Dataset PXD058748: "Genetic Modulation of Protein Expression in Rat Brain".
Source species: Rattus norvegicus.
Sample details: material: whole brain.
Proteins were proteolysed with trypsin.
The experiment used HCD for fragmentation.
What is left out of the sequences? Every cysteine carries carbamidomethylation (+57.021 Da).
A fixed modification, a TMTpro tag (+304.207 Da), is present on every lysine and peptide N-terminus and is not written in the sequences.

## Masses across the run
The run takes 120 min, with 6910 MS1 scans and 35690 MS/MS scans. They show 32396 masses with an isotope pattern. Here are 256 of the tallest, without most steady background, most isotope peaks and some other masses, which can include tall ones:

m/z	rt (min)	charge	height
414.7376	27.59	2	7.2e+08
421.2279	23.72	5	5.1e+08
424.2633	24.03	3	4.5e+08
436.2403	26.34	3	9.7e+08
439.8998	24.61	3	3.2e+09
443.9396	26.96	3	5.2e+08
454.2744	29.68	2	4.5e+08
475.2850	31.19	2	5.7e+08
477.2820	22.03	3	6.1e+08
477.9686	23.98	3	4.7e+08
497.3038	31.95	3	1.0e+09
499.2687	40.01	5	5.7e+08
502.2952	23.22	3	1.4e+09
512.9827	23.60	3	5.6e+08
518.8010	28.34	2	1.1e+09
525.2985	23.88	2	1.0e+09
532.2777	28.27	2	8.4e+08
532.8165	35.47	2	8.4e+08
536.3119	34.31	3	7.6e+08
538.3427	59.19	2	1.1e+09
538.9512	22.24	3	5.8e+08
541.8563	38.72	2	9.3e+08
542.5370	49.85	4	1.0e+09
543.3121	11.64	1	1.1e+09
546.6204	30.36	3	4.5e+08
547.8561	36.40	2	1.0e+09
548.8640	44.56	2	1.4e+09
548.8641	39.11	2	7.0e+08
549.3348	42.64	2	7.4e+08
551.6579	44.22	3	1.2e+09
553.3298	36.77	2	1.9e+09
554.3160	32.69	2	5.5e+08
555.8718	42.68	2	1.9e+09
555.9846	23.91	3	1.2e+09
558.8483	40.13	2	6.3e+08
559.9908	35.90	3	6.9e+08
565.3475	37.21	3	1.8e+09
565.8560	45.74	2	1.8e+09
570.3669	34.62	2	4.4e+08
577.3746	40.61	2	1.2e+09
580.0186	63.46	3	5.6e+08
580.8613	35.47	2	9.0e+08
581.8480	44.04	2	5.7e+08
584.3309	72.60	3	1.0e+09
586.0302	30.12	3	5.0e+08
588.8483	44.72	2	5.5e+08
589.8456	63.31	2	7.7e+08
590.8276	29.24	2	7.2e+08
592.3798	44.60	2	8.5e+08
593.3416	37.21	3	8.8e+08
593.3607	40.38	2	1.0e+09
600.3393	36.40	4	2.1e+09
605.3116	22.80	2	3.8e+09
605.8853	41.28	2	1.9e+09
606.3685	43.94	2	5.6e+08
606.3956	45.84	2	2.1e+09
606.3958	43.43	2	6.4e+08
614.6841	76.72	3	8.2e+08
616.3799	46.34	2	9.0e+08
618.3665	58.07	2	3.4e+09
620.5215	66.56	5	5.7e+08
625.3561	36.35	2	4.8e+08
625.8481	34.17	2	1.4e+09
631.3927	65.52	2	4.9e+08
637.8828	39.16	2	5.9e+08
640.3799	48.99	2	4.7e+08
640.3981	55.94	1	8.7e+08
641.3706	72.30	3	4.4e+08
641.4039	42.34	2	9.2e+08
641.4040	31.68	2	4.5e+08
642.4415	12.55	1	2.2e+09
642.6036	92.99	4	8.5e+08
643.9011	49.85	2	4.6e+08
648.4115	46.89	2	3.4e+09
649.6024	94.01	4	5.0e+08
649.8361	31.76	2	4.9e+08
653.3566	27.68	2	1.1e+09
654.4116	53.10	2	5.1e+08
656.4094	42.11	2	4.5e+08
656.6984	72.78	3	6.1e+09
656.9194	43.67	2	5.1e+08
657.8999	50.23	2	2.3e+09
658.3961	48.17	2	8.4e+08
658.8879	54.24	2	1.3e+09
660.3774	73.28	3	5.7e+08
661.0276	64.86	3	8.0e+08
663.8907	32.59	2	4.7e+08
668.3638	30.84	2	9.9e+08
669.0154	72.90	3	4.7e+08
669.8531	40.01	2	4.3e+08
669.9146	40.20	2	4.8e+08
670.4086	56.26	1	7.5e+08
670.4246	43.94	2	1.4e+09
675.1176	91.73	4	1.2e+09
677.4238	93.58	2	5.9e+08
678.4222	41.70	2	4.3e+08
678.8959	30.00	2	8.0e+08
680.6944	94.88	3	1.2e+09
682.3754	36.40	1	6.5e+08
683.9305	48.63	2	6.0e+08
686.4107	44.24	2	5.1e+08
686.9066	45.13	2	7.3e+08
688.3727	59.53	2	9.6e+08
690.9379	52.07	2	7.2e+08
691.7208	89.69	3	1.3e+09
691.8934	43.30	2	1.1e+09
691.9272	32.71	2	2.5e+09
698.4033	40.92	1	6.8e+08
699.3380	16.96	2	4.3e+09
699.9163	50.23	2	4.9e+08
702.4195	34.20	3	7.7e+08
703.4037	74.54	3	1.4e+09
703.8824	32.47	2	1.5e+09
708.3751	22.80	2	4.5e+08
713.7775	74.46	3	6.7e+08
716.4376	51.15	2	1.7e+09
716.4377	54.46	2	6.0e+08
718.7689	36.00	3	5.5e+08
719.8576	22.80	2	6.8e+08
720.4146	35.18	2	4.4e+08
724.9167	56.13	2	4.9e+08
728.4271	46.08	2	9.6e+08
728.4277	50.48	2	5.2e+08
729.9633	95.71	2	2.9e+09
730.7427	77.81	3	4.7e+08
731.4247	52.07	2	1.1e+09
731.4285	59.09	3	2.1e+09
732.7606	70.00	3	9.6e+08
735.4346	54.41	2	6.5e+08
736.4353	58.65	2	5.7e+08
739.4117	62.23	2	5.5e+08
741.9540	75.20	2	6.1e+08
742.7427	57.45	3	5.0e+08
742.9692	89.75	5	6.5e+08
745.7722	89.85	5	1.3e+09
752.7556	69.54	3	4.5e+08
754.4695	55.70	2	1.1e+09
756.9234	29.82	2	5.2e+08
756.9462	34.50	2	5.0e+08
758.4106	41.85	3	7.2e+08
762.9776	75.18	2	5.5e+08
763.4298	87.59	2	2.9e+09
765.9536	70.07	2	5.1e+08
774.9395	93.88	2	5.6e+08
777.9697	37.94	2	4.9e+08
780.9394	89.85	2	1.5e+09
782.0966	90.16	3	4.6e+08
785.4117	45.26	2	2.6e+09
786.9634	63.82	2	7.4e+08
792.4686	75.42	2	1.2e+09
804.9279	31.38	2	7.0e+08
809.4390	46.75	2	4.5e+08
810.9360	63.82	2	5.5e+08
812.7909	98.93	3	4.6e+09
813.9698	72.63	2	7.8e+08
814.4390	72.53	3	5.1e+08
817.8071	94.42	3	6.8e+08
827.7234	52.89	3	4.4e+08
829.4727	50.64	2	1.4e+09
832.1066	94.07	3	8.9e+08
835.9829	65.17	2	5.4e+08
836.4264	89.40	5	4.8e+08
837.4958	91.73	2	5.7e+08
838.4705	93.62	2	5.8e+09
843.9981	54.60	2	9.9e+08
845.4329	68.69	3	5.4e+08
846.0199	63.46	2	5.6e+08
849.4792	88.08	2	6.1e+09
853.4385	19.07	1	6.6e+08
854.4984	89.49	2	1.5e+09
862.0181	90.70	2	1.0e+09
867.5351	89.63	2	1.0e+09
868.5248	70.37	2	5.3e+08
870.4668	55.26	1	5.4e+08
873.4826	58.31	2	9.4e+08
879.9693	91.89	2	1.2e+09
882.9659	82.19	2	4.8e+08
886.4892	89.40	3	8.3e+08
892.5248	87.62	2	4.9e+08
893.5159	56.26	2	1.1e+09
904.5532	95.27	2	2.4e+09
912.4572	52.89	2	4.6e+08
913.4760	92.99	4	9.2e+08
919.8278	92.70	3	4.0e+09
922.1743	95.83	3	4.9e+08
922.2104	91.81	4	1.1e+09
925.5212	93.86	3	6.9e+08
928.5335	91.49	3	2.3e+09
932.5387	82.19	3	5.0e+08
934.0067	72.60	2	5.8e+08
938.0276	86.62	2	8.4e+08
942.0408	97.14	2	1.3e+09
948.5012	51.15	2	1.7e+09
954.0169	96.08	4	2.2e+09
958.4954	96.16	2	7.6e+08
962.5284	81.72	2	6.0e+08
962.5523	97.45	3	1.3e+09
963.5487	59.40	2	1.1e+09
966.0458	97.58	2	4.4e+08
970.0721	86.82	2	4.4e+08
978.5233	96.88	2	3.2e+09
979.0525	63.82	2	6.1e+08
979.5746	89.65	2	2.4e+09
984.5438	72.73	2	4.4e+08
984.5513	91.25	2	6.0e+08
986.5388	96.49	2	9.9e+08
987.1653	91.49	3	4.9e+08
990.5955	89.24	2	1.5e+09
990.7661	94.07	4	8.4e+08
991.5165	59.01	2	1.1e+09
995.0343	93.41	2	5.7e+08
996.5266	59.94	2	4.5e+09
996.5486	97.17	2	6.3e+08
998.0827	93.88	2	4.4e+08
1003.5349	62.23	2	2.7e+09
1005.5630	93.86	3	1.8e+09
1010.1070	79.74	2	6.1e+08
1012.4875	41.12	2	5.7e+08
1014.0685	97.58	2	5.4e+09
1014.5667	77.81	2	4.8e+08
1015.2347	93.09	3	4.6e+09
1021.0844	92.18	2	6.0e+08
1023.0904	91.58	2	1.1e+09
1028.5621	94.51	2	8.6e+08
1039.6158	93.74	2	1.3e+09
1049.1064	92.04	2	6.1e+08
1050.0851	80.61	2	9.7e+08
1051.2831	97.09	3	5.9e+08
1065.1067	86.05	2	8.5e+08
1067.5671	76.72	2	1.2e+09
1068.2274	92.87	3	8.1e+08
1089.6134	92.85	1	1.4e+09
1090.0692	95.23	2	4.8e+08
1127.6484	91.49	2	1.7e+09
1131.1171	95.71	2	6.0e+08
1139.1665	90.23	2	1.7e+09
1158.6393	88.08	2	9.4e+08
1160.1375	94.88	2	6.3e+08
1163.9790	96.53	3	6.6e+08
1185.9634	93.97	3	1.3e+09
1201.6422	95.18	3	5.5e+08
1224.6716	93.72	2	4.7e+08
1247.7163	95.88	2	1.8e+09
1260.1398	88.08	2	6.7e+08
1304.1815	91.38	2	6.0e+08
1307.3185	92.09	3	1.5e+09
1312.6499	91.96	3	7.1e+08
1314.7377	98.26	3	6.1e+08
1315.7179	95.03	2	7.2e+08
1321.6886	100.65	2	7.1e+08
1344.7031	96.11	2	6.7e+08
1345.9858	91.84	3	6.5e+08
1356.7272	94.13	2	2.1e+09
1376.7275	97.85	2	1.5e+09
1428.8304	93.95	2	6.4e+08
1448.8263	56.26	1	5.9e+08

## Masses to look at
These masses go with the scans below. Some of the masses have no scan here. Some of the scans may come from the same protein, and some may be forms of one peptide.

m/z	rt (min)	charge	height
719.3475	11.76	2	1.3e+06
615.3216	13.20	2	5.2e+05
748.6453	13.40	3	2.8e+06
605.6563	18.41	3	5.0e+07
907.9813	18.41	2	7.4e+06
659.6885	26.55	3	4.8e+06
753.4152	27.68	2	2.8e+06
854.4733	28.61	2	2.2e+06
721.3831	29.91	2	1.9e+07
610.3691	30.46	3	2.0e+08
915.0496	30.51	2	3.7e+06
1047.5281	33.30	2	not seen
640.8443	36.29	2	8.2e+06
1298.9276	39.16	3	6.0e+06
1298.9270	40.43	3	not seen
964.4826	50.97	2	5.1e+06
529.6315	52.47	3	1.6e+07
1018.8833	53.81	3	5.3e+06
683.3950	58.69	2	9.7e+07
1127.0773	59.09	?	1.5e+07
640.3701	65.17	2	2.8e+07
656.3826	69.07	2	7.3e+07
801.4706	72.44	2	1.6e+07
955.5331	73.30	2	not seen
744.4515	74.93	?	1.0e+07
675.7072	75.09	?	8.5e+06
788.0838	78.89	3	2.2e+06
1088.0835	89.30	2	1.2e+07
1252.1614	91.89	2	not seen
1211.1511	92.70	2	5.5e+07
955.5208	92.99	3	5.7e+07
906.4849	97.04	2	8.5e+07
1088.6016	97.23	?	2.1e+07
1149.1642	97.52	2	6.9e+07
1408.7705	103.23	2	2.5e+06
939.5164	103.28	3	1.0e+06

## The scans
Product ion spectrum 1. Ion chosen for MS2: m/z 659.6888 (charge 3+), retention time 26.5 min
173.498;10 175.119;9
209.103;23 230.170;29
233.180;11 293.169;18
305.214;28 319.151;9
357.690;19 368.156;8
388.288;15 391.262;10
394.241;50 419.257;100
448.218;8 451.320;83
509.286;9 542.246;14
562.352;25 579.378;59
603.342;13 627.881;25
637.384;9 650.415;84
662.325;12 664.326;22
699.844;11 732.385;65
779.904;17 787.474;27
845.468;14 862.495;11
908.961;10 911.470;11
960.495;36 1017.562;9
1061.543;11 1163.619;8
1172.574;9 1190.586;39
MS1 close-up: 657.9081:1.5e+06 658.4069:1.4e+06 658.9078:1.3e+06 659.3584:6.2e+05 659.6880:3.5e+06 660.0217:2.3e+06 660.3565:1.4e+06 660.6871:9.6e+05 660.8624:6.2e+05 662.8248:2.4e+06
Best hit: NPSELDTEHAQK
Chance of being right: 99%
Alternative assignments: none found
Peak assignments: 419.257 b1, 650.415 y3, 451.320 y1, 732.385 b4, 579.378 y2, 394.241 y4^2, 1190.586 b8, 960.495 b6, 305.214 intact tag, 787.474 y4, 562.352 y2-17, 209.103 int. HA, 664.326 b9^2, 779.904 y11^2, 845.468 b5, 542.246 int. PSELD, 603.342 b3, 1061.543 b7, 699.844 b10^2, 391.262 a1, 1017.562 y6, 509.286 y6^2, 1172.574 b8-18, 368.156 int. TEH

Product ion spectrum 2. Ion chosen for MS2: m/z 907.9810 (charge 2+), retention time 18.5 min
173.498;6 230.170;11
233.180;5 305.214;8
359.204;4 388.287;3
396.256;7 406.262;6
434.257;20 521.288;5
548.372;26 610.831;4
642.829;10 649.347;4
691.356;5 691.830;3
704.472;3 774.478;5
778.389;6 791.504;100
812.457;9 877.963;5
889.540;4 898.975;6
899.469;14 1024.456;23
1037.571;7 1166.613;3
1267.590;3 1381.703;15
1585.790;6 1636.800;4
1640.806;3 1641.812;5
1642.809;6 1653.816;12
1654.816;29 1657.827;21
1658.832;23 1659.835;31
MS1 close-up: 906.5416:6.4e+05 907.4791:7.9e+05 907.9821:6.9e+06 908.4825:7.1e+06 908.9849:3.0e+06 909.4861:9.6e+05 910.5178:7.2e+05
Best hit: ESQEMDSRPK
Chance of being right: 99%
Alternative assignments: none found
Peak assignments: 791.504 y4, 548.372 y2, 1024.456 b6, 434.257 b1, 1381.703 y9, 899.469 parent-17^2, 305.214 intact tag, 1037.571 y6, 406.262 a1, 778.389 b4, 898.975 parent-18^2, 774.478 y4-17, 691.356 y9^2, 521.288 b2, 649.347 b3, 1267.590 b8, 704.472 y3, 1166.613 y7

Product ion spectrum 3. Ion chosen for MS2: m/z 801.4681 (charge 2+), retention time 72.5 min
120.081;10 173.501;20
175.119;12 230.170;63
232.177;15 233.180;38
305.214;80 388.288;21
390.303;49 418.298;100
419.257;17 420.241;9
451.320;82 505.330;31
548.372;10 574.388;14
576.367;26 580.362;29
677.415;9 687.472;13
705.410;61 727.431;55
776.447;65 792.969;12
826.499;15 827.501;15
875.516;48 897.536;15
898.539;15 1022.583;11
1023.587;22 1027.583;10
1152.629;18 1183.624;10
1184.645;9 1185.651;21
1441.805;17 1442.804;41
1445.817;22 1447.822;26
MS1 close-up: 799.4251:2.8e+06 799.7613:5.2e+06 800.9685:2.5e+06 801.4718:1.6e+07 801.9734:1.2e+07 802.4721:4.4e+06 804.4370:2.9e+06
Best hit: LSAEAVFEK
Chance of being right: 90%
Alternative assignments: none found
Peak assignments: 418.298 b1, 451.320 y1, 305.214 intact tag, 776.447 b5, 705.410 b4, 727.431 y3, 390.303 a1, 875.516 b6, 505.330 b2, 580.362 y2, 576.367 b3, 898.539 y5 iso1, 827.501 y4 iso1, 826.499 y4, 897.536 y5, 1022.583 b7, 120.081 imm(F), 548.372 a3, 1184.645 y8, 677.415 a4

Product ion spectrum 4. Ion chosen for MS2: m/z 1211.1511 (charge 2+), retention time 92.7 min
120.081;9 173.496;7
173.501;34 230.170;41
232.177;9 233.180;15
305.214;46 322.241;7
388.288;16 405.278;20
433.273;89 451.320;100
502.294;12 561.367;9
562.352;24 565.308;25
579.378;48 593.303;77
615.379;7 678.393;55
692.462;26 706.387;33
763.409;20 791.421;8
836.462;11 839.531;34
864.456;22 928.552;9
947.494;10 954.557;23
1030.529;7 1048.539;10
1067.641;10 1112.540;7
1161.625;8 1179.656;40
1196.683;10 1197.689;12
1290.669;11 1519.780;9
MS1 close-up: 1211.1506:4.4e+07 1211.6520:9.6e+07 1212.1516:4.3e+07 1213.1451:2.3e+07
Best hit: QCIGTM[Oxidation]TIEIDFLQK
Chance of being right: 99%
Alternative assignments: none found
Peak assignments: 451.320 y1, 433.273 b1, 593.303 b2, 678.393 a3, 579.378 y2, 305.214 intact tag, 1179.656 y7-17, 839.531 y4, 706.387 b3, 692.462 y3, 565.308 a2, 562.352 y2-17, 954.557 y5, 864.456 b5, 763.409 b4, 405.278 a1, 1197.689 y7 iso1, 1290.669 b9-64, 836.462 a5, 947.494 b6-64, 1196.683 y7, 1048.539 b7-64, 1067.641 y6, 120.081 imm(F), 561.367 y2-18, 1161.625 b8-64, 1112.540 b7

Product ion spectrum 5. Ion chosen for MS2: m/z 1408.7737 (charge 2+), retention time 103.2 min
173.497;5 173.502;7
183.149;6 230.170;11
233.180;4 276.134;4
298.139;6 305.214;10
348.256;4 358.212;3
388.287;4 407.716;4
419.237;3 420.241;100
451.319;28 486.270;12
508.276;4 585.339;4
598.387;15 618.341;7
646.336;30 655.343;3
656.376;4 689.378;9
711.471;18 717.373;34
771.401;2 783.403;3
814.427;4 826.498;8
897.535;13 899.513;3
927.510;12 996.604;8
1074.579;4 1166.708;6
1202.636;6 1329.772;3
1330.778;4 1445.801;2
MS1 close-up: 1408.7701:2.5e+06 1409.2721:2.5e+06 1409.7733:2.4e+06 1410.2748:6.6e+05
Best hit: DPEAPIFQVADYGIVADLFK
Chance of being right: 99%
Alternative assignments: none found
Peak assignments: 420.241 b1, 717.373 b4, 646.336 b3, 451.319 y1, 711.471 y3, 598.387 y2, 897.535 y5, 486.270 int. PIFQ, 927.510 b6, 305.214 intact tag, 689.378 a4, 826.498 y4, 996.604 y6, 618.341 a3, 298.139 int. PEA, 1166.708 y8, 1202.636 b8, 1074.579 b7, 276.134 int. FQ, 585.339 int. PIFQV, 814.427 b5, 656.376 int. PIFQVA, 508.276 int. PEAPI, 1330.778 y9 iso1, 899.513 a6, 358.212 int. PIF, 1329.772 y9, 655.343 int. PEAPIF

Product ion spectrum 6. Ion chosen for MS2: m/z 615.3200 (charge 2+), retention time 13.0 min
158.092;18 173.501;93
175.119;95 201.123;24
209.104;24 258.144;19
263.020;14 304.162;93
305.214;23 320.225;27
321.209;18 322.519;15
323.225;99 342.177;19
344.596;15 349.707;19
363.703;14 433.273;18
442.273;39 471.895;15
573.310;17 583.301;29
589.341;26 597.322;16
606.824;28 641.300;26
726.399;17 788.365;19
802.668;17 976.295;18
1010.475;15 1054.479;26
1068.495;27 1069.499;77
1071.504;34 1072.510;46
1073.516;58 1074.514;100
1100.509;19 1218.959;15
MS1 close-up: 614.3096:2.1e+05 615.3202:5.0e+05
Best hit: HFHAEER
Chance of being right: 95%
Alternative assignments: none found
Peak assignments: 175.119 y1, 304.162 y2, 442.273 b1, 589.341 b2, 641.300 y5, 305.214 intact tag, 788.365 y6, 158.092 y1-17, 726.399 b3

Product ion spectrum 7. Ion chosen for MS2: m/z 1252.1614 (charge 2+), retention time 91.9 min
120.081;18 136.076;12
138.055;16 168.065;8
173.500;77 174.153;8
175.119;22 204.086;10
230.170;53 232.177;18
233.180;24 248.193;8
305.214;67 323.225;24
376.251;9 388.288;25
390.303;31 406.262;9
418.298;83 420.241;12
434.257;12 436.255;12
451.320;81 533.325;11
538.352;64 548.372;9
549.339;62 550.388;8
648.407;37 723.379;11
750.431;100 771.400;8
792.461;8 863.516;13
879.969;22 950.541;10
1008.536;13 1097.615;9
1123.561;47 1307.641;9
Best hit: IMVGSTDDPSVFSLPDSK
Chance of being right: 99%
Alternative assignments: none found
Peak assignments: 750.431 y4, 418.298 b1, 451.320 y1, 305.214 intact tag, 538.352 y2, 549.339 b2, 1123.561 b8, 648.407 b3, 390.303 a1, 120.081 imm(F), 863.516 y5, 1008.536 b7, 950.541 y6, 1097.615 y7, 1307.641 b10, 792.461 b5

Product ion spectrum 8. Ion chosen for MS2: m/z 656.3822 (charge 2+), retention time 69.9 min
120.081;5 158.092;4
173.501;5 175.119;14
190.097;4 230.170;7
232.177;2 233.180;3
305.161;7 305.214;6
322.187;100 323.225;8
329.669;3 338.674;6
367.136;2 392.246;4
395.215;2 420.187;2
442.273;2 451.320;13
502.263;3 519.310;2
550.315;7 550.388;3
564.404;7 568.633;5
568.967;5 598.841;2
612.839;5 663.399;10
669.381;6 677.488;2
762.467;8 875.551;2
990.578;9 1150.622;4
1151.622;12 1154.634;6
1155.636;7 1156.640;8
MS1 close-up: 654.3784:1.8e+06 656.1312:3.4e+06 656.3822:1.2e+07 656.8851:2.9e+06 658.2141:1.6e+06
Best hit: SGTLVIDFR
Chance of being right: 99%
Alternative assignments: none found
Peak assignments: 322.187 y2, 175.119 y1, 663.399 b4, 990.578 b7, 762.467 b5, 305.161 y2-17, 550.315 b3, 305.214 intact tag, 120.081 imm(F), 392.246 b1, 158.092 y1-17, 875.551 b6, 420.187 y3-17

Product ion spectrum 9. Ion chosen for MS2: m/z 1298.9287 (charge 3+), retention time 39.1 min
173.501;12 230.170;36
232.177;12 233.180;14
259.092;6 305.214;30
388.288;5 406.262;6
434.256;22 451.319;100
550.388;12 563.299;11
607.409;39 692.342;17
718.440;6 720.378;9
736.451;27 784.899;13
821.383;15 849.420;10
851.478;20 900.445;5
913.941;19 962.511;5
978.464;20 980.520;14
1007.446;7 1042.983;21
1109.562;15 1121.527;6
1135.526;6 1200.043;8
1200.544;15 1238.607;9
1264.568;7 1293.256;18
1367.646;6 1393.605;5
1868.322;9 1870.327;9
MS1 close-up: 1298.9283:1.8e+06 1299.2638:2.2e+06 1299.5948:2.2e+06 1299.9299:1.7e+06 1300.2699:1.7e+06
Best hit: EEEEGEKEEEEEGQEEEEEEDEGVK
Chance of being right: 99%
Alternative assignments: none found
Peak assignments: 451.319 y1, 607.409 y3, 305.214 intact tag, 736.451 y4, 434.256 b1, 1042.983 b12^2, 851.478 y5, 978.464 b11^2, 913.941 b10^2, 1293.256 parent-17^3, 692.342 b3, 1200.544 b15^2 iso1, 821.383 b4, 1109.562 y7, 980.520 y6, 784.899 b8^2, 550.388 y2, 563.299 b2, 849.420 b9^2, 1238.607 y8, 720.378 b7^2, 1200.043 b15^2, 1264.568 b16^2, 1007.446 b6, 259.092 int. EE, 406.262 a1, 1367.646 y9, 1135.526 b14^2, 718.440 y4-18, 962.511 y6-18, 1393.605 b18^2

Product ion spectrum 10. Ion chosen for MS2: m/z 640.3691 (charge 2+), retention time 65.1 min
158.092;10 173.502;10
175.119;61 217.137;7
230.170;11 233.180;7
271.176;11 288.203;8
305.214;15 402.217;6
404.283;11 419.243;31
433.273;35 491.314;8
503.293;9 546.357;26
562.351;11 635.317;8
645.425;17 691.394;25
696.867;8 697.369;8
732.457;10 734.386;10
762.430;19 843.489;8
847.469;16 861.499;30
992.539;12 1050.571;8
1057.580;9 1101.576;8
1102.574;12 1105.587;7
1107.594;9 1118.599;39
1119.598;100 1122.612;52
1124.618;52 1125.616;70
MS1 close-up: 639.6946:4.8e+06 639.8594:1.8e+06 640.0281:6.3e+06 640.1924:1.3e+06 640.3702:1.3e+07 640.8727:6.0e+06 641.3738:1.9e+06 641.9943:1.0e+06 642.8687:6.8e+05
Best hit: QIVSEMLR
Chance of being right: 99%
Alternative assignments: none found
Peak assignments: 175.119 y1, 433.273 b1, 419.243 y3, 861.499 b5, 546.357 b2, 645.425 b3, 847.469 y7, 305.214 intact tag, 992.539 b6, 271.176 y2-17, 734.386 y6, 732.457 b4, 158.092 y1-17, 288.203 y2, 635.317 y5, 843.489 b5-18, 402.217 y3-17

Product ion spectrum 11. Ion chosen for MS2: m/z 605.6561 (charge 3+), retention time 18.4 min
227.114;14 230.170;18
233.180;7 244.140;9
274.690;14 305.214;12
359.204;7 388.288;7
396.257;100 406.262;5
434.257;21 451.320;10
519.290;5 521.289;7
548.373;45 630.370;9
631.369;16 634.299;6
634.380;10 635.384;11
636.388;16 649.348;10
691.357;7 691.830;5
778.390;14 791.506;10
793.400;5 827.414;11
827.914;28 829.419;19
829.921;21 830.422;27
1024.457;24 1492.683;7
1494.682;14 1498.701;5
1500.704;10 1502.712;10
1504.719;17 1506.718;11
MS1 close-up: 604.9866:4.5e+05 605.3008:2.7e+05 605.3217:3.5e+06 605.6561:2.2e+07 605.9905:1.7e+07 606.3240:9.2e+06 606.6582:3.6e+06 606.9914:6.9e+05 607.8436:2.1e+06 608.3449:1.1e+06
The same neutral mass as scan 2, in a different charge state and at about the same time. Recurring here: that scan's b1, b2, b3, b4, b6, y2, y4 and y9^2.
Best hit: ESQEMDSRPK
Chance of being right: 99%
Alternative assignments: none found
Peak assignments: 396.257 y4^2, 548.373 y2, 1024.457 b6, 434.257 b1, 778.390 b4, 274.690 y2^2, 305.214 intact tag, 451.320 y1, 791.506 y4, 649.348 b3, 244.140 int. SR, 521.289 b2, 691.357 y9^2, 634.299 b8^2, 519.290 y6^2, 406.262 a1

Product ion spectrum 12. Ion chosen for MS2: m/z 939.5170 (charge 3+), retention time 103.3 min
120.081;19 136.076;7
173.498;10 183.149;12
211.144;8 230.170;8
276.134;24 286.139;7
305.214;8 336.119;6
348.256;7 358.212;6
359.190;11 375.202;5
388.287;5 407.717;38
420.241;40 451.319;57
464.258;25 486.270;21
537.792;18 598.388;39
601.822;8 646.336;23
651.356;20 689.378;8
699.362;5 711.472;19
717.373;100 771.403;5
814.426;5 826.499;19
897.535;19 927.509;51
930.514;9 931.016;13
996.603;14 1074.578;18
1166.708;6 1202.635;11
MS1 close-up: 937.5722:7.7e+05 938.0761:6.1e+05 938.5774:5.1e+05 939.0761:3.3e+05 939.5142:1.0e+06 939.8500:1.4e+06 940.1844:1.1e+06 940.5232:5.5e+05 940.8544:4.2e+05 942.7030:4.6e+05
The same neutral mass as scan 5, at another charge and at about the same time. The peaks in common include that scan's b8, y1, y2, y3, y4, y5, y6 and y8.
Best hit: DPEAPIFQVADYGIVADLFK
Chance of being right: 99%
Alternative assignments: none found
Peak assignments: 717.373 b4, 451.319 y1, 927.509 b6, 420.241 b1, 598.388 y2, 276.134 int. FQ, 646.336 b3, 486.270 int. PIFQ, 826.499 y4, 711.472 y3, 120.081 imm(F), 897.535 y5, 1074.578 b7, 996.603 y6, 183.149 int. PI-28, 1202.635 b8, 305.214 intact tag, 211.144 int. PI, 689.378 a4, 286.139 int. VAD, 136.076 imm(Y), 358.212 int. PIF, 1166.708 y8, 336.119 int. DYG, 814.426 b5, 375.202 int. FQV, 699.362 b4-18

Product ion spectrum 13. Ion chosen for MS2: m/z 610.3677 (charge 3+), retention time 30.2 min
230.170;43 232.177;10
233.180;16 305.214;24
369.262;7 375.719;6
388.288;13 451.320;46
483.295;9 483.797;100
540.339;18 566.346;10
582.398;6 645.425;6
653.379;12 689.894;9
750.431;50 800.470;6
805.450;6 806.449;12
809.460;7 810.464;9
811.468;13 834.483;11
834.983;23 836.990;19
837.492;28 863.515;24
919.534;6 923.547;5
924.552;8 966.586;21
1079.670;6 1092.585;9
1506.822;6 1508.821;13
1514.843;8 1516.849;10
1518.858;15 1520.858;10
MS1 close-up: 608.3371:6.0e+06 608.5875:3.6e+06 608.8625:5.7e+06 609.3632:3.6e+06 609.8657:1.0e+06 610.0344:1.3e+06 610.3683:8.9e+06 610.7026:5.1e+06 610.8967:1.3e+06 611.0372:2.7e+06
Best hit: KGGDLPSDK
Chance of being right: 99%
Alternative assignments: none found
Peak assignments: 483.797 b4^2, 750.431 y4, 451.320 y1, 863.515 y5, 305.214 intact tag, 966.586 b4, 540.339 b5^2, 653.379 y3, 566.346 y2, 1092.585 y8, 689.894 b8^2, 369.262 b1^2, 375.719 y4^2, 1079.670 b5

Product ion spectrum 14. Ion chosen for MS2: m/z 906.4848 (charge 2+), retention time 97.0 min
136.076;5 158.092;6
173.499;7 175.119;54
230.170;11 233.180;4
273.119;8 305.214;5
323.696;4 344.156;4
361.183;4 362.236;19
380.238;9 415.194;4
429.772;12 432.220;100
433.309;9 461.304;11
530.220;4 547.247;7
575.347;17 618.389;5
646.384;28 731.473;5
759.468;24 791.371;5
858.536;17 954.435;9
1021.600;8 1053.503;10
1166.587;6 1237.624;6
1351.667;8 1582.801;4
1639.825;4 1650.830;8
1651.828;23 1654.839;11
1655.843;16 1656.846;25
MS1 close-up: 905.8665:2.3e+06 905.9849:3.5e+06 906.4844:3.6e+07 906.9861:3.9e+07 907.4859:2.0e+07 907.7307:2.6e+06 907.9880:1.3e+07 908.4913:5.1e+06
Best hit: GVNAIVYMIDAADR
Chance of being right: 99%
Alternative assignments: none found
Peak assignments: 432.220 y4, 175.119 y1, 646.384 b4, 759.468 b5, 362.236 b1, 858.536 b6, 575.347 b3, 461.304 b2, 1053.503 y9, 433.309 a2, 954.435 y8, 1351.667 y12, 273.119 y2-17, 1021.600 b7, 547.247 y5, 1166.587 y10, 1237.624 y11, 158.092 y1-17, 305.214 intact tag, 136.076 imm(Y), 791.371 y7, 731.473 a5, 618.389 a4, 361.183 y3, 415.194 y4-17, 530.220 y5-17, 344.156 y3-17

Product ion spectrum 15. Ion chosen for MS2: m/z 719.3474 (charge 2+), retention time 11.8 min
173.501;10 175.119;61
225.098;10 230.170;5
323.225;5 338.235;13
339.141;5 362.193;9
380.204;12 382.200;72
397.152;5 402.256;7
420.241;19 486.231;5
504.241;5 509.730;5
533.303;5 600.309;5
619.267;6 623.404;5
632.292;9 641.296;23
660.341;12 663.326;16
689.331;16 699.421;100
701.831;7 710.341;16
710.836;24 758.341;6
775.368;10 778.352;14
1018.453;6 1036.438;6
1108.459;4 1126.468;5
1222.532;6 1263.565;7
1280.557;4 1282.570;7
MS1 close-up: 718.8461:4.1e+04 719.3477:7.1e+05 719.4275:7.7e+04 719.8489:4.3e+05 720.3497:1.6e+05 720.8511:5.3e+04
Best hit: DQDDEEARR
Chance of being right: 95%
Alternative assignments: none found
Peak assignments: 175.119 y1, 710.836 parent-17^2, 420.241 b1, 710.341 parent-18^2, 663.326 b3, 778.352 b4, 660.341 y5, 775.368 y6, 632.292 b8^2, 1263.565 b8, 402.256 y3, 1018.453 y8, 758.341 y6-17, 1036.438 b6, 486.231 int. EEAR, 509.730 y8^2

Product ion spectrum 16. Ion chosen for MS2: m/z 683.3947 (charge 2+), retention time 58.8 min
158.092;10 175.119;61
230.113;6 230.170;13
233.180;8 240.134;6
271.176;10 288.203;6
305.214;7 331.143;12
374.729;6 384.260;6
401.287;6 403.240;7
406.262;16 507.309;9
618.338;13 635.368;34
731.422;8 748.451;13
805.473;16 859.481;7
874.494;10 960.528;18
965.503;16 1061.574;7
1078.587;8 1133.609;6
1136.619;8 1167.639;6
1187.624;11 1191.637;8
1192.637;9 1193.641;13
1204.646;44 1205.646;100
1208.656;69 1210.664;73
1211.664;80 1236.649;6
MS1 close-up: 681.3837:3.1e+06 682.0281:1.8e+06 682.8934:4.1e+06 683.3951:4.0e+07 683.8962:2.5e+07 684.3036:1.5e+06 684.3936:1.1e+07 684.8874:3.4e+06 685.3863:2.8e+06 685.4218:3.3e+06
Best hit: TTQIGCLLR
Chance of being right: 99%
Alternative assignments: none found
Peak assignments: 175.119 y1, 635.368 b3, 960.528 y8, 965.503 b6, 805.473 b5, 406.262 b1, 618.338 y5, 748.451 b4, 331.143 int. IGC, 158.092 y1-17, 271.176 y2-17, 507.309 b2, 731.422 y6, 1078.587 b7, 305.214 intact tag, 859.481 y7, 288.203 y2, 401.287 y3, 384.260 y3-17

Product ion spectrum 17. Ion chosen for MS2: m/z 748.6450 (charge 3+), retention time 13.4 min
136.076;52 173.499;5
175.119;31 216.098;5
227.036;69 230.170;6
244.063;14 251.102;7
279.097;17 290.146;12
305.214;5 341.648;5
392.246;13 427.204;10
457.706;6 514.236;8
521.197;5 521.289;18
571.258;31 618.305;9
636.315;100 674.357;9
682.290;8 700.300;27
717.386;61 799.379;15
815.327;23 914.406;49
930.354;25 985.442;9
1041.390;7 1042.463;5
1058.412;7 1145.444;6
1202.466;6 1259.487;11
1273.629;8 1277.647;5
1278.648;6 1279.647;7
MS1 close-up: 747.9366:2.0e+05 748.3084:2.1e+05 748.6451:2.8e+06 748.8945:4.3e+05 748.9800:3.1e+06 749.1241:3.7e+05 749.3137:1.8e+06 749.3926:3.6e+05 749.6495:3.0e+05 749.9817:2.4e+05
Best hit: SEDYDAGGSQDDEGSHDR
Chance of being right: 99%
Alternative assignments: none found
Peak assignments: 636.315 b3, 136.076 imm(Y), 914.406 b5, 175.119 y1, 571.258 y5, 700.300 y6, 930.354 y8, 815.327 y7, 521.289 b2, 279.097 int. DY, 799.379 b4, 392.246 b1, 290.146 y2, 1259.487 y12, 427.204 y3, 985.442 b6, 618.305 b3-18, 514.236 y4, 682.290 y6-18, 1058.412 y9, 1041.390 y9-17, 251.102 int. DY-28, 1202.466 y11, 1145.444 y10, 521.197 y9-17^2, 1042.463 b7, 305.214 intact tag, 216.098 int. SQ, 341.648 y6-18^2

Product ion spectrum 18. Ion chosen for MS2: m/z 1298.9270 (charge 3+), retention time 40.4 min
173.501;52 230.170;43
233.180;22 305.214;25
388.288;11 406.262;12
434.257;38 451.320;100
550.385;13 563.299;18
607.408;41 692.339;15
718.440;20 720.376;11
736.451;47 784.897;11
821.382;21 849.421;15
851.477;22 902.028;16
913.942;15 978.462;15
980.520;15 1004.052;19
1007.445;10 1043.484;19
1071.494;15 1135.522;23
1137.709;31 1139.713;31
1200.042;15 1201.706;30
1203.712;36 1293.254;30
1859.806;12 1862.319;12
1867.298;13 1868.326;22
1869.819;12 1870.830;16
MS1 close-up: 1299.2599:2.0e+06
Same precursor as scan 9. Shared peaks include scan 9's b14^2, b15^2, y1, y2, y3, y4, y5 and y6.
Best hit: EEEEGEKEEEEEGQEEEEEEDEGVK
Chance of being right: 99%
Alternative assignments: none found
Peak assignments: 451.320 y1, 736.451 y4, 607.408 y3, 434.257 b1, 1293.254 parent-17^3, 305.214 intact tag, 1135.522 b14^2, 851.477 y5, 821.382 b4, 718.440 y4-18, 563.299 b2, 980.520 y6, 1200.042 b15^2, 692.339 b3, 978.462 b11^2, 849.421 b9^2, 1071.494 b13^2, 913.942 b10^2, 550.385 y2, 406.262 a1, 784.897 b8^2, 720.376 b7^2, 1007.445 b6

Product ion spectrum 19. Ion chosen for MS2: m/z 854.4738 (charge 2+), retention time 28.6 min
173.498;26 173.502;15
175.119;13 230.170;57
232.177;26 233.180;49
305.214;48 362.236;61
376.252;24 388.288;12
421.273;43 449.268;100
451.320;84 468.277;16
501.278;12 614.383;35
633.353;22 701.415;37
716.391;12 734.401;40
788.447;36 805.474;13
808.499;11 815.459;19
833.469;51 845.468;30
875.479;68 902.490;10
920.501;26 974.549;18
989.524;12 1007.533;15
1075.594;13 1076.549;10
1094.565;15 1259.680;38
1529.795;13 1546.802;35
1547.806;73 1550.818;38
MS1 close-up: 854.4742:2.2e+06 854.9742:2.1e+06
Best hit: GSPSTVSSSYK
Chance of being right: 99%
Alternative assignments: none found
Peak assignments: 449.268 b2, 451.320 y1, 875.479 y5, 362.236 b1, 833.469 b6, 305.214 intact tag, 421.273 a2, 734.401 b5, 1259.680 y9, 701.415 y3, 788.447 y4, 614.383 y2, 845.468 parent-18^2, 920.501 b7, 633.353 b4, 815.459 b6-18, 974.549 y6, 1094.565 b9, 1007.533 b8, 1075.594 y7, 805.474 a6, 989.524 b8-18, 716.391 b5-18, 902.490 b7-18, 1076.549 b9-18

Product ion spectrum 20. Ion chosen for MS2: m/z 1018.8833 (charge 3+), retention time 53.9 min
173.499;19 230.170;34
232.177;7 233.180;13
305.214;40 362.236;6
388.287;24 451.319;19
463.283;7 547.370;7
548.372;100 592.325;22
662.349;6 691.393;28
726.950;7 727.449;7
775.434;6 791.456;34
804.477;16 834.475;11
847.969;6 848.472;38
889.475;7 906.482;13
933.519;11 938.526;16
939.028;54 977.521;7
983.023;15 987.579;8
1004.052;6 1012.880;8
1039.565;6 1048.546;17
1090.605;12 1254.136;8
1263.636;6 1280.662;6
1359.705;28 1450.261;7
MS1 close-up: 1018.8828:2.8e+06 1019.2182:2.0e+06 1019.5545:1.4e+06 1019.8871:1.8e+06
Best hit: GTEVIEDSQKPGDLADGGEPK
Chance of being right: 99%
Alternative assignments: none found
Peak assignments: 548.372 y2, 305.214 intact tag, 848.472 b10^2, 791.456 y5, 691.393 b4, 1359.705 y11, 592.325 b3, 451.319 y1, 1048.546 b7, 804.477 b5, 983.023 b13^2, 906.482 y6, 1090.605 y8, 933.519 b6, 1012.880 parent-18^3, 1254.136 b19^2, 977.521 y7, 463.283 b2, 1004.052 y14^2, 1263.636 b9, 1039.565 b14^2, 362.236 b1

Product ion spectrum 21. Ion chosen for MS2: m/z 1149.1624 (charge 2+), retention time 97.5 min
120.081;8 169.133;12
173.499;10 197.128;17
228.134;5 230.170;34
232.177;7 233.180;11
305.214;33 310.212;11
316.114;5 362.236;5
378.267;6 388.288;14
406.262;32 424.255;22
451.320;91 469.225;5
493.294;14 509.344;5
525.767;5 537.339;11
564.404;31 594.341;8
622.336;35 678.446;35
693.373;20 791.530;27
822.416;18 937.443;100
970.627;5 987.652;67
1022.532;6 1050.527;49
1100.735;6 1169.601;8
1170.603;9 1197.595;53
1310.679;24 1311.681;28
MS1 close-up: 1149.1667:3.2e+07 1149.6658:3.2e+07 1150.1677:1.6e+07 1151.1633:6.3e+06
Best hit: TSEAEDIFIPVLNIK
Chance of being right: 99%
Alternative assignments: none found
Peak assignments: 937.443 b6, 451.320 y1, 987.652 y6, 1197.595 b8, 1050.527 b7, 622.336 b3, 678.446 y3, 305.214 intact tag, 406.262 b1, 564.404 y2, 1311.681 b9 iso1, 791.530 y4, 1310.679 b9, 424.255 int. PVLN, 693.373 b4, 822.416 b5, 197.128 int. PV, 493.294 b2, 169.133 int. PV-28, 310.212 int. IPV, 537.339 int. PVLNI, 1170.603 a8 iso1, 120.081 imm(F), 1169.601 a8, 594.341 a3, 1100.735 y7, 378.267 a1, 1022.532 a7, 228.134 int. LN, 316.114 int. AED, 970.627 y6-17

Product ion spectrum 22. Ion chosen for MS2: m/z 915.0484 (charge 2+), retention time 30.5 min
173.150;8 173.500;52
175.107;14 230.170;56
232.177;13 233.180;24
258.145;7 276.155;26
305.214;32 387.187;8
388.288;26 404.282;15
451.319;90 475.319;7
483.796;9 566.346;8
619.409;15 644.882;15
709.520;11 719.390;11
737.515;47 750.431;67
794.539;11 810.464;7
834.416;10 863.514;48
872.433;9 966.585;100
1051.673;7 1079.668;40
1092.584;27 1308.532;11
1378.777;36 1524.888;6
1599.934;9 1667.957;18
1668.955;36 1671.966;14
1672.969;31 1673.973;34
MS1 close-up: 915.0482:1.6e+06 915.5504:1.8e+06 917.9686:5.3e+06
Same neutral mass as scan 13, at another charge and at about the same time. Recurring here: that scan's b4, b4^2, b5, y1, y2, y4, y5 and y8.
Best hit: KGGDLPSDK
Chance of being right: 99%
Alternative assignments: none found
Peak assignments: 966.585 b4, 451.319 y1, 750.431 y4, 863.514 y5, 737.515 b1, 1079.668 b5, 1378.777 b8, 305.214 intact tag, 1092.584 y8, 794.539 b2, 709.520 a1, 483.796 b4^2, 566.346 y2, 1051.673 a5

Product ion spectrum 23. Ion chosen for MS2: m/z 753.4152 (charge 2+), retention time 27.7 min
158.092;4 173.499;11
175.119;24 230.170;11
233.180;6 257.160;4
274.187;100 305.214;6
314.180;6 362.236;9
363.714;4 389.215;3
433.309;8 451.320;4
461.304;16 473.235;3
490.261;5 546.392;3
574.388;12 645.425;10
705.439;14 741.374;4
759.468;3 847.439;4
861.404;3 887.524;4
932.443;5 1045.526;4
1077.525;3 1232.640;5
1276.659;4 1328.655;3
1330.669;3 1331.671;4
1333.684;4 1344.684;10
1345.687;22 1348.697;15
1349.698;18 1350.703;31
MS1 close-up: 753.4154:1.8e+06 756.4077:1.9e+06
Best hit: GVIANQETDVR
Chance of being right: 99%
Alternative assignments: none found
Peak assignments: 274.187 y2, 175.119 y1, 461.304 b2, 574.388 b3, 645.425 b4, 362.236 b1, 433.309 a2, 305.214 intact tag, 1232.640 b9, 932.443 y8, 490.261 y4, 158.092 y1-17, 1045.526 y9, 257.160 y2-17, 887.524 b6, 759.468 b5, 389.215 y3, 861.404 y7, 546.392 a3, 473.235 y4-17

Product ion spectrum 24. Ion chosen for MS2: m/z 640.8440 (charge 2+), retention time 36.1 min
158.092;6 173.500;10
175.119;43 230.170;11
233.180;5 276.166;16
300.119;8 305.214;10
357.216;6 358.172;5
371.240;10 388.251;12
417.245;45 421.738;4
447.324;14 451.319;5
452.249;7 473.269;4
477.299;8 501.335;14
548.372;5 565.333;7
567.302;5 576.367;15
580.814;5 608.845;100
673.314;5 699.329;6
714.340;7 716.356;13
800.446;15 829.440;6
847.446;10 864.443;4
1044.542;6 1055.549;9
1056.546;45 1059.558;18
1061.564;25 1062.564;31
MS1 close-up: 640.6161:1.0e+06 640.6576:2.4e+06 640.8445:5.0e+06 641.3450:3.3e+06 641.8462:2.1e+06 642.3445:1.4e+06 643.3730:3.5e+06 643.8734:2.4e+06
Best hit: M[Oxidation]IPSDLER
Chance of being right: 95%
Alternative assignments: none found
Peak assignments: 608.845 parent-64^2, 417.245 y3, 175.119 y1, 800.446 b5-64, 501.335 b2-64, 716.356 y6, 305.214 intact tag, 300.119 int. PSD, 452.249 b1, 565.333 b2, 829.440 y7, 699.329 y6-17, 158.092 y1-17, 864.443 b5

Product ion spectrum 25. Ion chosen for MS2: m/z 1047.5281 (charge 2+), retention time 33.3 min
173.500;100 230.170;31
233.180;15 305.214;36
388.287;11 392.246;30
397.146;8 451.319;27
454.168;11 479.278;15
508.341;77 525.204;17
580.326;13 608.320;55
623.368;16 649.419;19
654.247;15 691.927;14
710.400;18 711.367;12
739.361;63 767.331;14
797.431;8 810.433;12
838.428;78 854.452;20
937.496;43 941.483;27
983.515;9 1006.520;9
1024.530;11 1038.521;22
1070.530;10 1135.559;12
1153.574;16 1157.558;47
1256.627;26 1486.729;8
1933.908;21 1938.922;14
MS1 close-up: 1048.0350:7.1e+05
Best hit: SSEMVVSESGSSDGK
Chance of being right: 99%
Alternative assignments: none found
Peak assignments: 838.428 b5, 508.341 y2, 739.361 b4, 608.320 b3, 1157.558 y9, 937.496 b6, 305.214 intact tag, 392.246 b1, 451.319 y1, 941.483 y7, 1256.627 y10, 1038.521 parent-18^2, 854.452 y6, 710.400 y4, 623.368 y3, 1153.574 b8, 479.278 b2, 580.326 a3, 1135.559 b8-18, 711.367 a4, 810.433 a5, 1024.530 b7, 1070.530 y8, 1006.520 b7-18, 1486.729 y12, 797.431 y5

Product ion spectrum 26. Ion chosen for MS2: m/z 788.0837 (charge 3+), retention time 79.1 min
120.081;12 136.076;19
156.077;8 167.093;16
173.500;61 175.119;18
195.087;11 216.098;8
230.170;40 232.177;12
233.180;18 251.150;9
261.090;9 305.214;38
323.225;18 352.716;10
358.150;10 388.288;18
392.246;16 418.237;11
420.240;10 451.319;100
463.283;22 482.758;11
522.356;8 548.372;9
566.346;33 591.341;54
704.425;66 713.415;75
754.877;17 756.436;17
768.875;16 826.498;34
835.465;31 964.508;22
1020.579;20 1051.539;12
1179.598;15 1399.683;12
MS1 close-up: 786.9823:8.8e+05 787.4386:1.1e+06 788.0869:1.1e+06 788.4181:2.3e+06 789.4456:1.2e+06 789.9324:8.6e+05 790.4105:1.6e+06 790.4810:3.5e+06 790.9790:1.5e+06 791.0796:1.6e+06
Best hit: SAQIMESQYGHLFDK
Chance of being right: 99%
Alternative assignments: none found
Peak assignments: 451.319 y1, 713.415 y3, 704.425 b4, 591.341 b3, 305.214 intact tag, 826.498 y4, 566.346 y2, 835.465 b5, 463.283 b2, 964.508 b6, 1020.579 y6, 136.076 imm(Y), 167.093 int. GH-28, 392.246 b1, 768.875 b11^2, 1179.598 b8, 120.081 imm(F), 1399.683 b10, 1051.539 b7, 195.087 int. GH, 358.150 int. YGH, 261.090 int. ME, 251.150 int. HL, 216.098 int. SQ

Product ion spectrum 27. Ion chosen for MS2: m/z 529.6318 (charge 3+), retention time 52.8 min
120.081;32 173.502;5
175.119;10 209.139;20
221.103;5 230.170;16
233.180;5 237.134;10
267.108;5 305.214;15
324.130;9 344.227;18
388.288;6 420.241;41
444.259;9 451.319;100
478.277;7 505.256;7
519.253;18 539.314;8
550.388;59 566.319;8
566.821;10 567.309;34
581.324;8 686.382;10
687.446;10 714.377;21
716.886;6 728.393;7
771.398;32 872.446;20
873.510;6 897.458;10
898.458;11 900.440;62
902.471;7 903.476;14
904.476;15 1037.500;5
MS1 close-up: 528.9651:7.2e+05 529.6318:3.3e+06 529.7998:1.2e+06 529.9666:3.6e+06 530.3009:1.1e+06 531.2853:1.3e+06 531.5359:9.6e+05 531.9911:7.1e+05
Best hit: DFFGEHVK
Chance of being right: 99%
Alternative assignments: none found
Peak assignments: 451.319 y1, 900.440 b5, 550.388 y2, 420.241 b1, 567.309 b2, 771.398 b4, 120.081 imm(F), 714.377 b3, 872.446 a5, 209.139 int. HV-28, 519.253 b6^2, 344.227 y3^2, 305.214 intact tag, 237.134 int. HV, 686.382 a3, 687.446 y3, 324.130 int. GEH, 539.314 a2, 873.510 y5, 267.108 int. EH, 1037.500 b6

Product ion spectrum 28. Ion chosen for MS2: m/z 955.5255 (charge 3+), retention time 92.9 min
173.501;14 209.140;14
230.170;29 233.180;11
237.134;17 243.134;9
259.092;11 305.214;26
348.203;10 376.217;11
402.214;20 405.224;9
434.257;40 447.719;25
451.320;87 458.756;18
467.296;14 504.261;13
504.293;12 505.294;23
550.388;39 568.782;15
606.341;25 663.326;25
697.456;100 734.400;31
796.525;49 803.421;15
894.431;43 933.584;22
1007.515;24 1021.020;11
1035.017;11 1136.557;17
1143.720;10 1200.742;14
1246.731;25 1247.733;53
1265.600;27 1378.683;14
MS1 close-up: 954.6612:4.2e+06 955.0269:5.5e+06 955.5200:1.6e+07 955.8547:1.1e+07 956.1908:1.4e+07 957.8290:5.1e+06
Best hit: EATQCIEELSAQGPLHVFVK
Chance of being right: 90%
Alternative assignments: none found
Peak assignments: 697.456 y3, 451.320 y1, 796.525 y4, 894.431 b5, 434.257 b1, 550.388 y2, 734.400 b4, 1265.600 b8, 305.214 intact tag, 606.341 b3, 1007.515 b6, 505.294 b2, 933.584 y5, 237.134 int. HV, 1136.557 b7, 467.296 y5^2, 209.140 int. HV-28, 1378.683 b9, 1200.742 y8, 259.092 int. EE, 1035.017 b16^2, 348.203 int. PLH, 1143.720 y7, 405.224 int. GPLH, 243.134 int. IE

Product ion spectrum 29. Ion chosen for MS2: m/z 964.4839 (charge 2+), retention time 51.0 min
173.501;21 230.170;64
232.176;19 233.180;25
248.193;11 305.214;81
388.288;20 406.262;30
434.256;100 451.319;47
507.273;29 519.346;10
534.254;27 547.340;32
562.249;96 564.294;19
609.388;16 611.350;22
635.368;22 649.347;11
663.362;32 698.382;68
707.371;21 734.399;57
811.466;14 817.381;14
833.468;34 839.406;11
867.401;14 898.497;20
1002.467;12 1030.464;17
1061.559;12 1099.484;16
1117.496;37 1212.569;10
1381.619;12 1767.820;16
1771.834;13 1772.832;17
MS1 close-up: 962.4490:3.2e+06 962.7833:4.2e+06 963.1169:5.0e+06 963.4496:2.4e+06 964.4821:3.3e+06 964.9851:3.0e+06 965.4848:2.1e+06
Best hit: EICCYSISCK
Chance of being right: 99%
Alternative assignments: none found
Peak assignments: 434.256 b1, 305.214 intact tag, 698.382 y3, 451.319 y1, 1117.496 b6, 547.340 b2, 406.262 a1, 611.350 y2, 707.371 b3, 898.497 y5, 1030.464 b5, 1099.484 b6-18, 867.401 b4, 811.466 y4, 1381.619 y8, 1002.467 a5, 1061.559 y6, 839.406 a4, 519.346 a2, 1212.569 b7-18

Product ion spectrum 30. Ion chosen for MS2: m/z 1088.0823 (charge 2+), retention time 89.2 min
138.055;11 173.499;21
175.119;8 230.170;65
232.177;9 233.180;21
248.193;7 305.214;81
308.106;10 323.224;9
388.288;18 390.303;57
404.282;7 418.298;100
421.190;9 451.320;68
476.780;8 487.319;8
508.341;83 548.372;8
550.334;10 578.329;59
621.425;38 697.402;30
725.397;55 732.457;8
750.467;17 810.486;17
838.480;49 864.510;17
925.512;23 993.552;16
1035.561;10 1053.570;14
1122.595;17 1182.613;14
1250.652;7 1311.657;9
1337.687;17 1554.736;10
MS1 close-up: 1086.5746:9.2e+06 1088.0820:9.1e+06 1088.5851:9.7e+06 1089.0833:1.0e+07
Best hit: ICFLSQEENELGK
Chance of being right: 99%
Alternative assignments: none found
Peak assignments: 418.298 b1, 508.341 y2, 305.214 intact tag, 451.320 y1, 578.329 b2, 390.303 a1, 725.397 b3, 838.480 b4, 621.425 y3, 697.402 a3, 925.512 b5, 810.486 a4, 750.467 y4, 1122.595 y7, 864.510 y5, 1337.687 y9, 993.552 y6, 1053.570 b6, 1182.613 b7, 1554.736 b10, 550.334 a2, 308.106 int. CF, 1035.561 b6-18, 421.190 int. CFL, 1311.657 b8, 732.457 y4-18, 1250.652 y8

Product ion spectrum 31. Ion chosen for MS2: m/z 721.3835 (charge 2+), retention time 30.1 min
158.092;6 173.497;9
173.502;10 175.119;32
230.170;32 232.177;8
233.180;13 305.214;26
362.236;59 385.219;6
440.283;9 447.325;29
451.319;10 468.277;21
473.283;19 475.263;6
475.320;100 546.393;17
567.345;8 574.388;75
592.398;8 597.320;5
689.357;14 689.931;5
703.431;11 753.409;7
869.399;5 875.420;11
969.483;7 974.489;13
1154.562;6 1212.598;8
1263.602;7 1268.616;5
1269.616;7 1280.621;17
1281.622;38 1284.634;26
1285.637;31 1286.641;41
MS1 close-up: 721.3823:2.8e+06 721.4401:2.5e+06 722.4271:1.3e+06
Best hit: YVGESEANIR
Chance of being right: 99%
Alternative assignments: none found
Peak assignments: 175.119 y1, 305.214 intact tag, 468.277 b1, 473.283 y4, 689.357 y6, 974.489 y9, 875.420 y8, 440.283 a1, 567.345 b2, 969.483 b6, 753.409 b4, 385.219 y3-17, 1154.562 b8, 158.092 y1-17

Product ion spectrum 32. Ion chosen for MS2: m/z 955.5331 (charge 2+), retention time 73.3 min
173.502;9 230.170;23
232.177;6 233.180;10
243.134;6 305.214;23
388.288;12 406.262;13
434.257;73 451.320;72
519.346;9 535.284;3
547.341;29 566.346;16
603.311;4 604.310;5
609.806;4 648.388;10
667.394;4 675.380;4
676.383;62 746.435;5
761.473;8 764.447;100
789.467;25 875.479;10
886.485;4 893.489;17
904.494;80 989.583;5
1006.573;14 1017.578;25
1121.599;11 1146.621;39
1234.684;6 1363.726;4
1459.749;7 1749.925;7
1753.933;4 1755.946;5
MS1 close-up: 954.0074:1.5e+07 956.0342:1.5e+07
Best hit: EIEIDIEPTDK
Chance of being right: 99%
Alternative assignments: none found
Peak assignments: 764.447 y4, 904.494 b5, 434.257 b1, 451.320 y1, 676.383 b3, 1146.621 b7, 547.341 b2, 789.467 b4, 1017.578 b6, 305.214 intact tag, 893.489 y5, 566.346 y2, 1006.573 y6, 406.262 a1, 1121.599 y7, 648.388 a3, 875.479 y5-18, 519.346 a2, 761.473 a4, 1459.749 b10, 243.134 int. IE, 1234.684 y8, 989.583 a6, 746.435 y4-18, 1363.726 y9, 667.394 y3, 886.485 b5-18

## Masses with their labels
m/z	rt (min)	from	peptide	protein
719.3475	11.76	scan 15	DQDDEEARR	Slc8a1
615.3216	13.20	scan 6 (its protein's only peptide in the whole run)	HFHAEER	Aifm3 (rests on one peptide)
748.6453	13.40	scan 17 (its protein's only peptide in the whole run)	SEDYDAGGSQDDEGSHDR	Btbd8 (rests on one peptide)
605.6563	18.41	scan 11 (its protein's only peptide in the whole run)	ESQEMDSRPK	Necap1 (rests on one peptide)
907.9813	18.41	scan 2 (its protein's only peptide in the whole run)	ESQEMDSRPK	Necap1 (rests on one peptide)
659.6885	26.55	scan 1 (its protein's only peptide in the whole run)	NPSELDTEHAQK	Dtnbp1 (rests on one peptide)
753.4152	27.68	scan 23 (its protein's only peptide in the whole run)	GVIANQETDVR	Dpy19l1 (rests on one peptide)
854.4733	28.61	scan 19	GSPSTVSSSYK	Nefm
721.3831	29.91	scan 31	YVGESEANIR	Nsf
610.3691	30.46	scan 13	KGGDLPSDK	Nfasc (or a close relative)
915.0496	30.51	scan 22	KGGDLPSDK	Nfasc (or a close relative)
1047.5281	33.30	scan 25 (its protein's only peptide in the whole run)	SSEMVVSESGSSDGK	Ank3 (rests on one peptide)
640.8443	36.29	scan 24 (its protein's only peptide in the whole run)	M[Oxidation]IPSDLER	Gad2 (rests on one peptide)
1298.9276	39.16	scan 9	EEEEGEKEEEEEGQEEEEEEDEGVK	Nefm
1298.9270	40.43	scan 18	EEEEGEKEEEEEGQEEEEEEDEGVK	Nefm
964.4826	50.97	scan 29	EICCYSISCK	Arl8b
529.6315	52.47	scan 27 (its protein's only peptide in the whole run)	DFFGEHVK	Gstk1 (rests on one peptide)
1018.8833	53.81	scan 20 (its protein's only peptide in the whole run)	GTEVIEDSQKPGDLADGGEPK	Chd9nb (rests on one peptide)
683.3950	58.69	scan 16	TTQIGCLLR	Ap2a2
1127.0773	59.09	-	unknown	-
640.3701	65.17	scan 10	QIVSEMLR	a variant or close relative of Ap2a2
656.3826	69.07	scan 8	SGTLVIDFR	Nfasc (or a close relative)
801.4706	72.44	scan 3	LSAEAVFEK	Prune1
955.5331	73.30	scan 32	EIEIDIEPTDK	Nedd8
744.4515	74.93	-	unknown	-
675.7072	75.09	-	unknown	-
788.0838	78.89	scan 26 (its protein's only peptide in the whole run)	SAQIMESQYGHLFDK	Mpp7 (rests on one peptide)
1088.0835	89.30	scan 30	ICFLSQEENELGK	Ica1
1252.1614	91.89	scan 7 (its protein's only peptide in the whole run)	IMVGSTDDPSVFSLPDSK	Prkab2 (rests on one peptide)
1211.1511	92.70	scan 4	QCIGTM[Oxidation]TIEIDFLQK	Nsf
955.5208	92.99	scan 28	EATQCIEELSAQGPLHVFVK	Eif4g3
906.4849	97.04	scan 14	GVNAIVYMIDAADR	Arl8b
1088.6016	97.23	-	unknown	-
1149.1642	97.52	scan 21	TSEAEDIFIPVLNIK	Prune1
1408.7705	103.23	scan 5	DPEAPIFQVADYGIVADLFK	Etfa
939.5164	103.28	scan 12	DPEAPIFQVADYGIVADLFK	Etfa

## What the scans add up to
- Scans 3 and 21: 2 peptides of Exopolyphosphatase PRUNE1 (Prune1, Q6AYG3). These scans cover residues 45-59 and 429-437 of its 454 residues.
- Scans 4 and 31: 2 peptides of Vesicle-fusing ATPase (Nsf, Q9QUL6). These scans cover residues 90-104 and 294-303 of its 744 residues.
- Scans 8, 13 and 22: 2 peptides of Isoform 2 of Neurofascin (Nfasc, P97685-2). These scans cover residues 90-98 and 294-302 of its 1189 residues. Each could also come from a close relative.
- Scans 9, 18 and 19: 2 peptides of Neurofilament medium polypeptide (Nefm, P12839). These scans cover residues 44-54 and 512-536 of its 846 residues.
- Scans 10 and 16: 2 peptides of AP-2 complex subunit alpha-2 (Ap2a2, P18484) or of its close relatives.
- Scans 14 and 29: 2 peptides of ADP-ribosylation factor-like protein 8B (Arl8b, Q66HA6). These scans cover residues 88-101 and 156-165 of its 186 residues.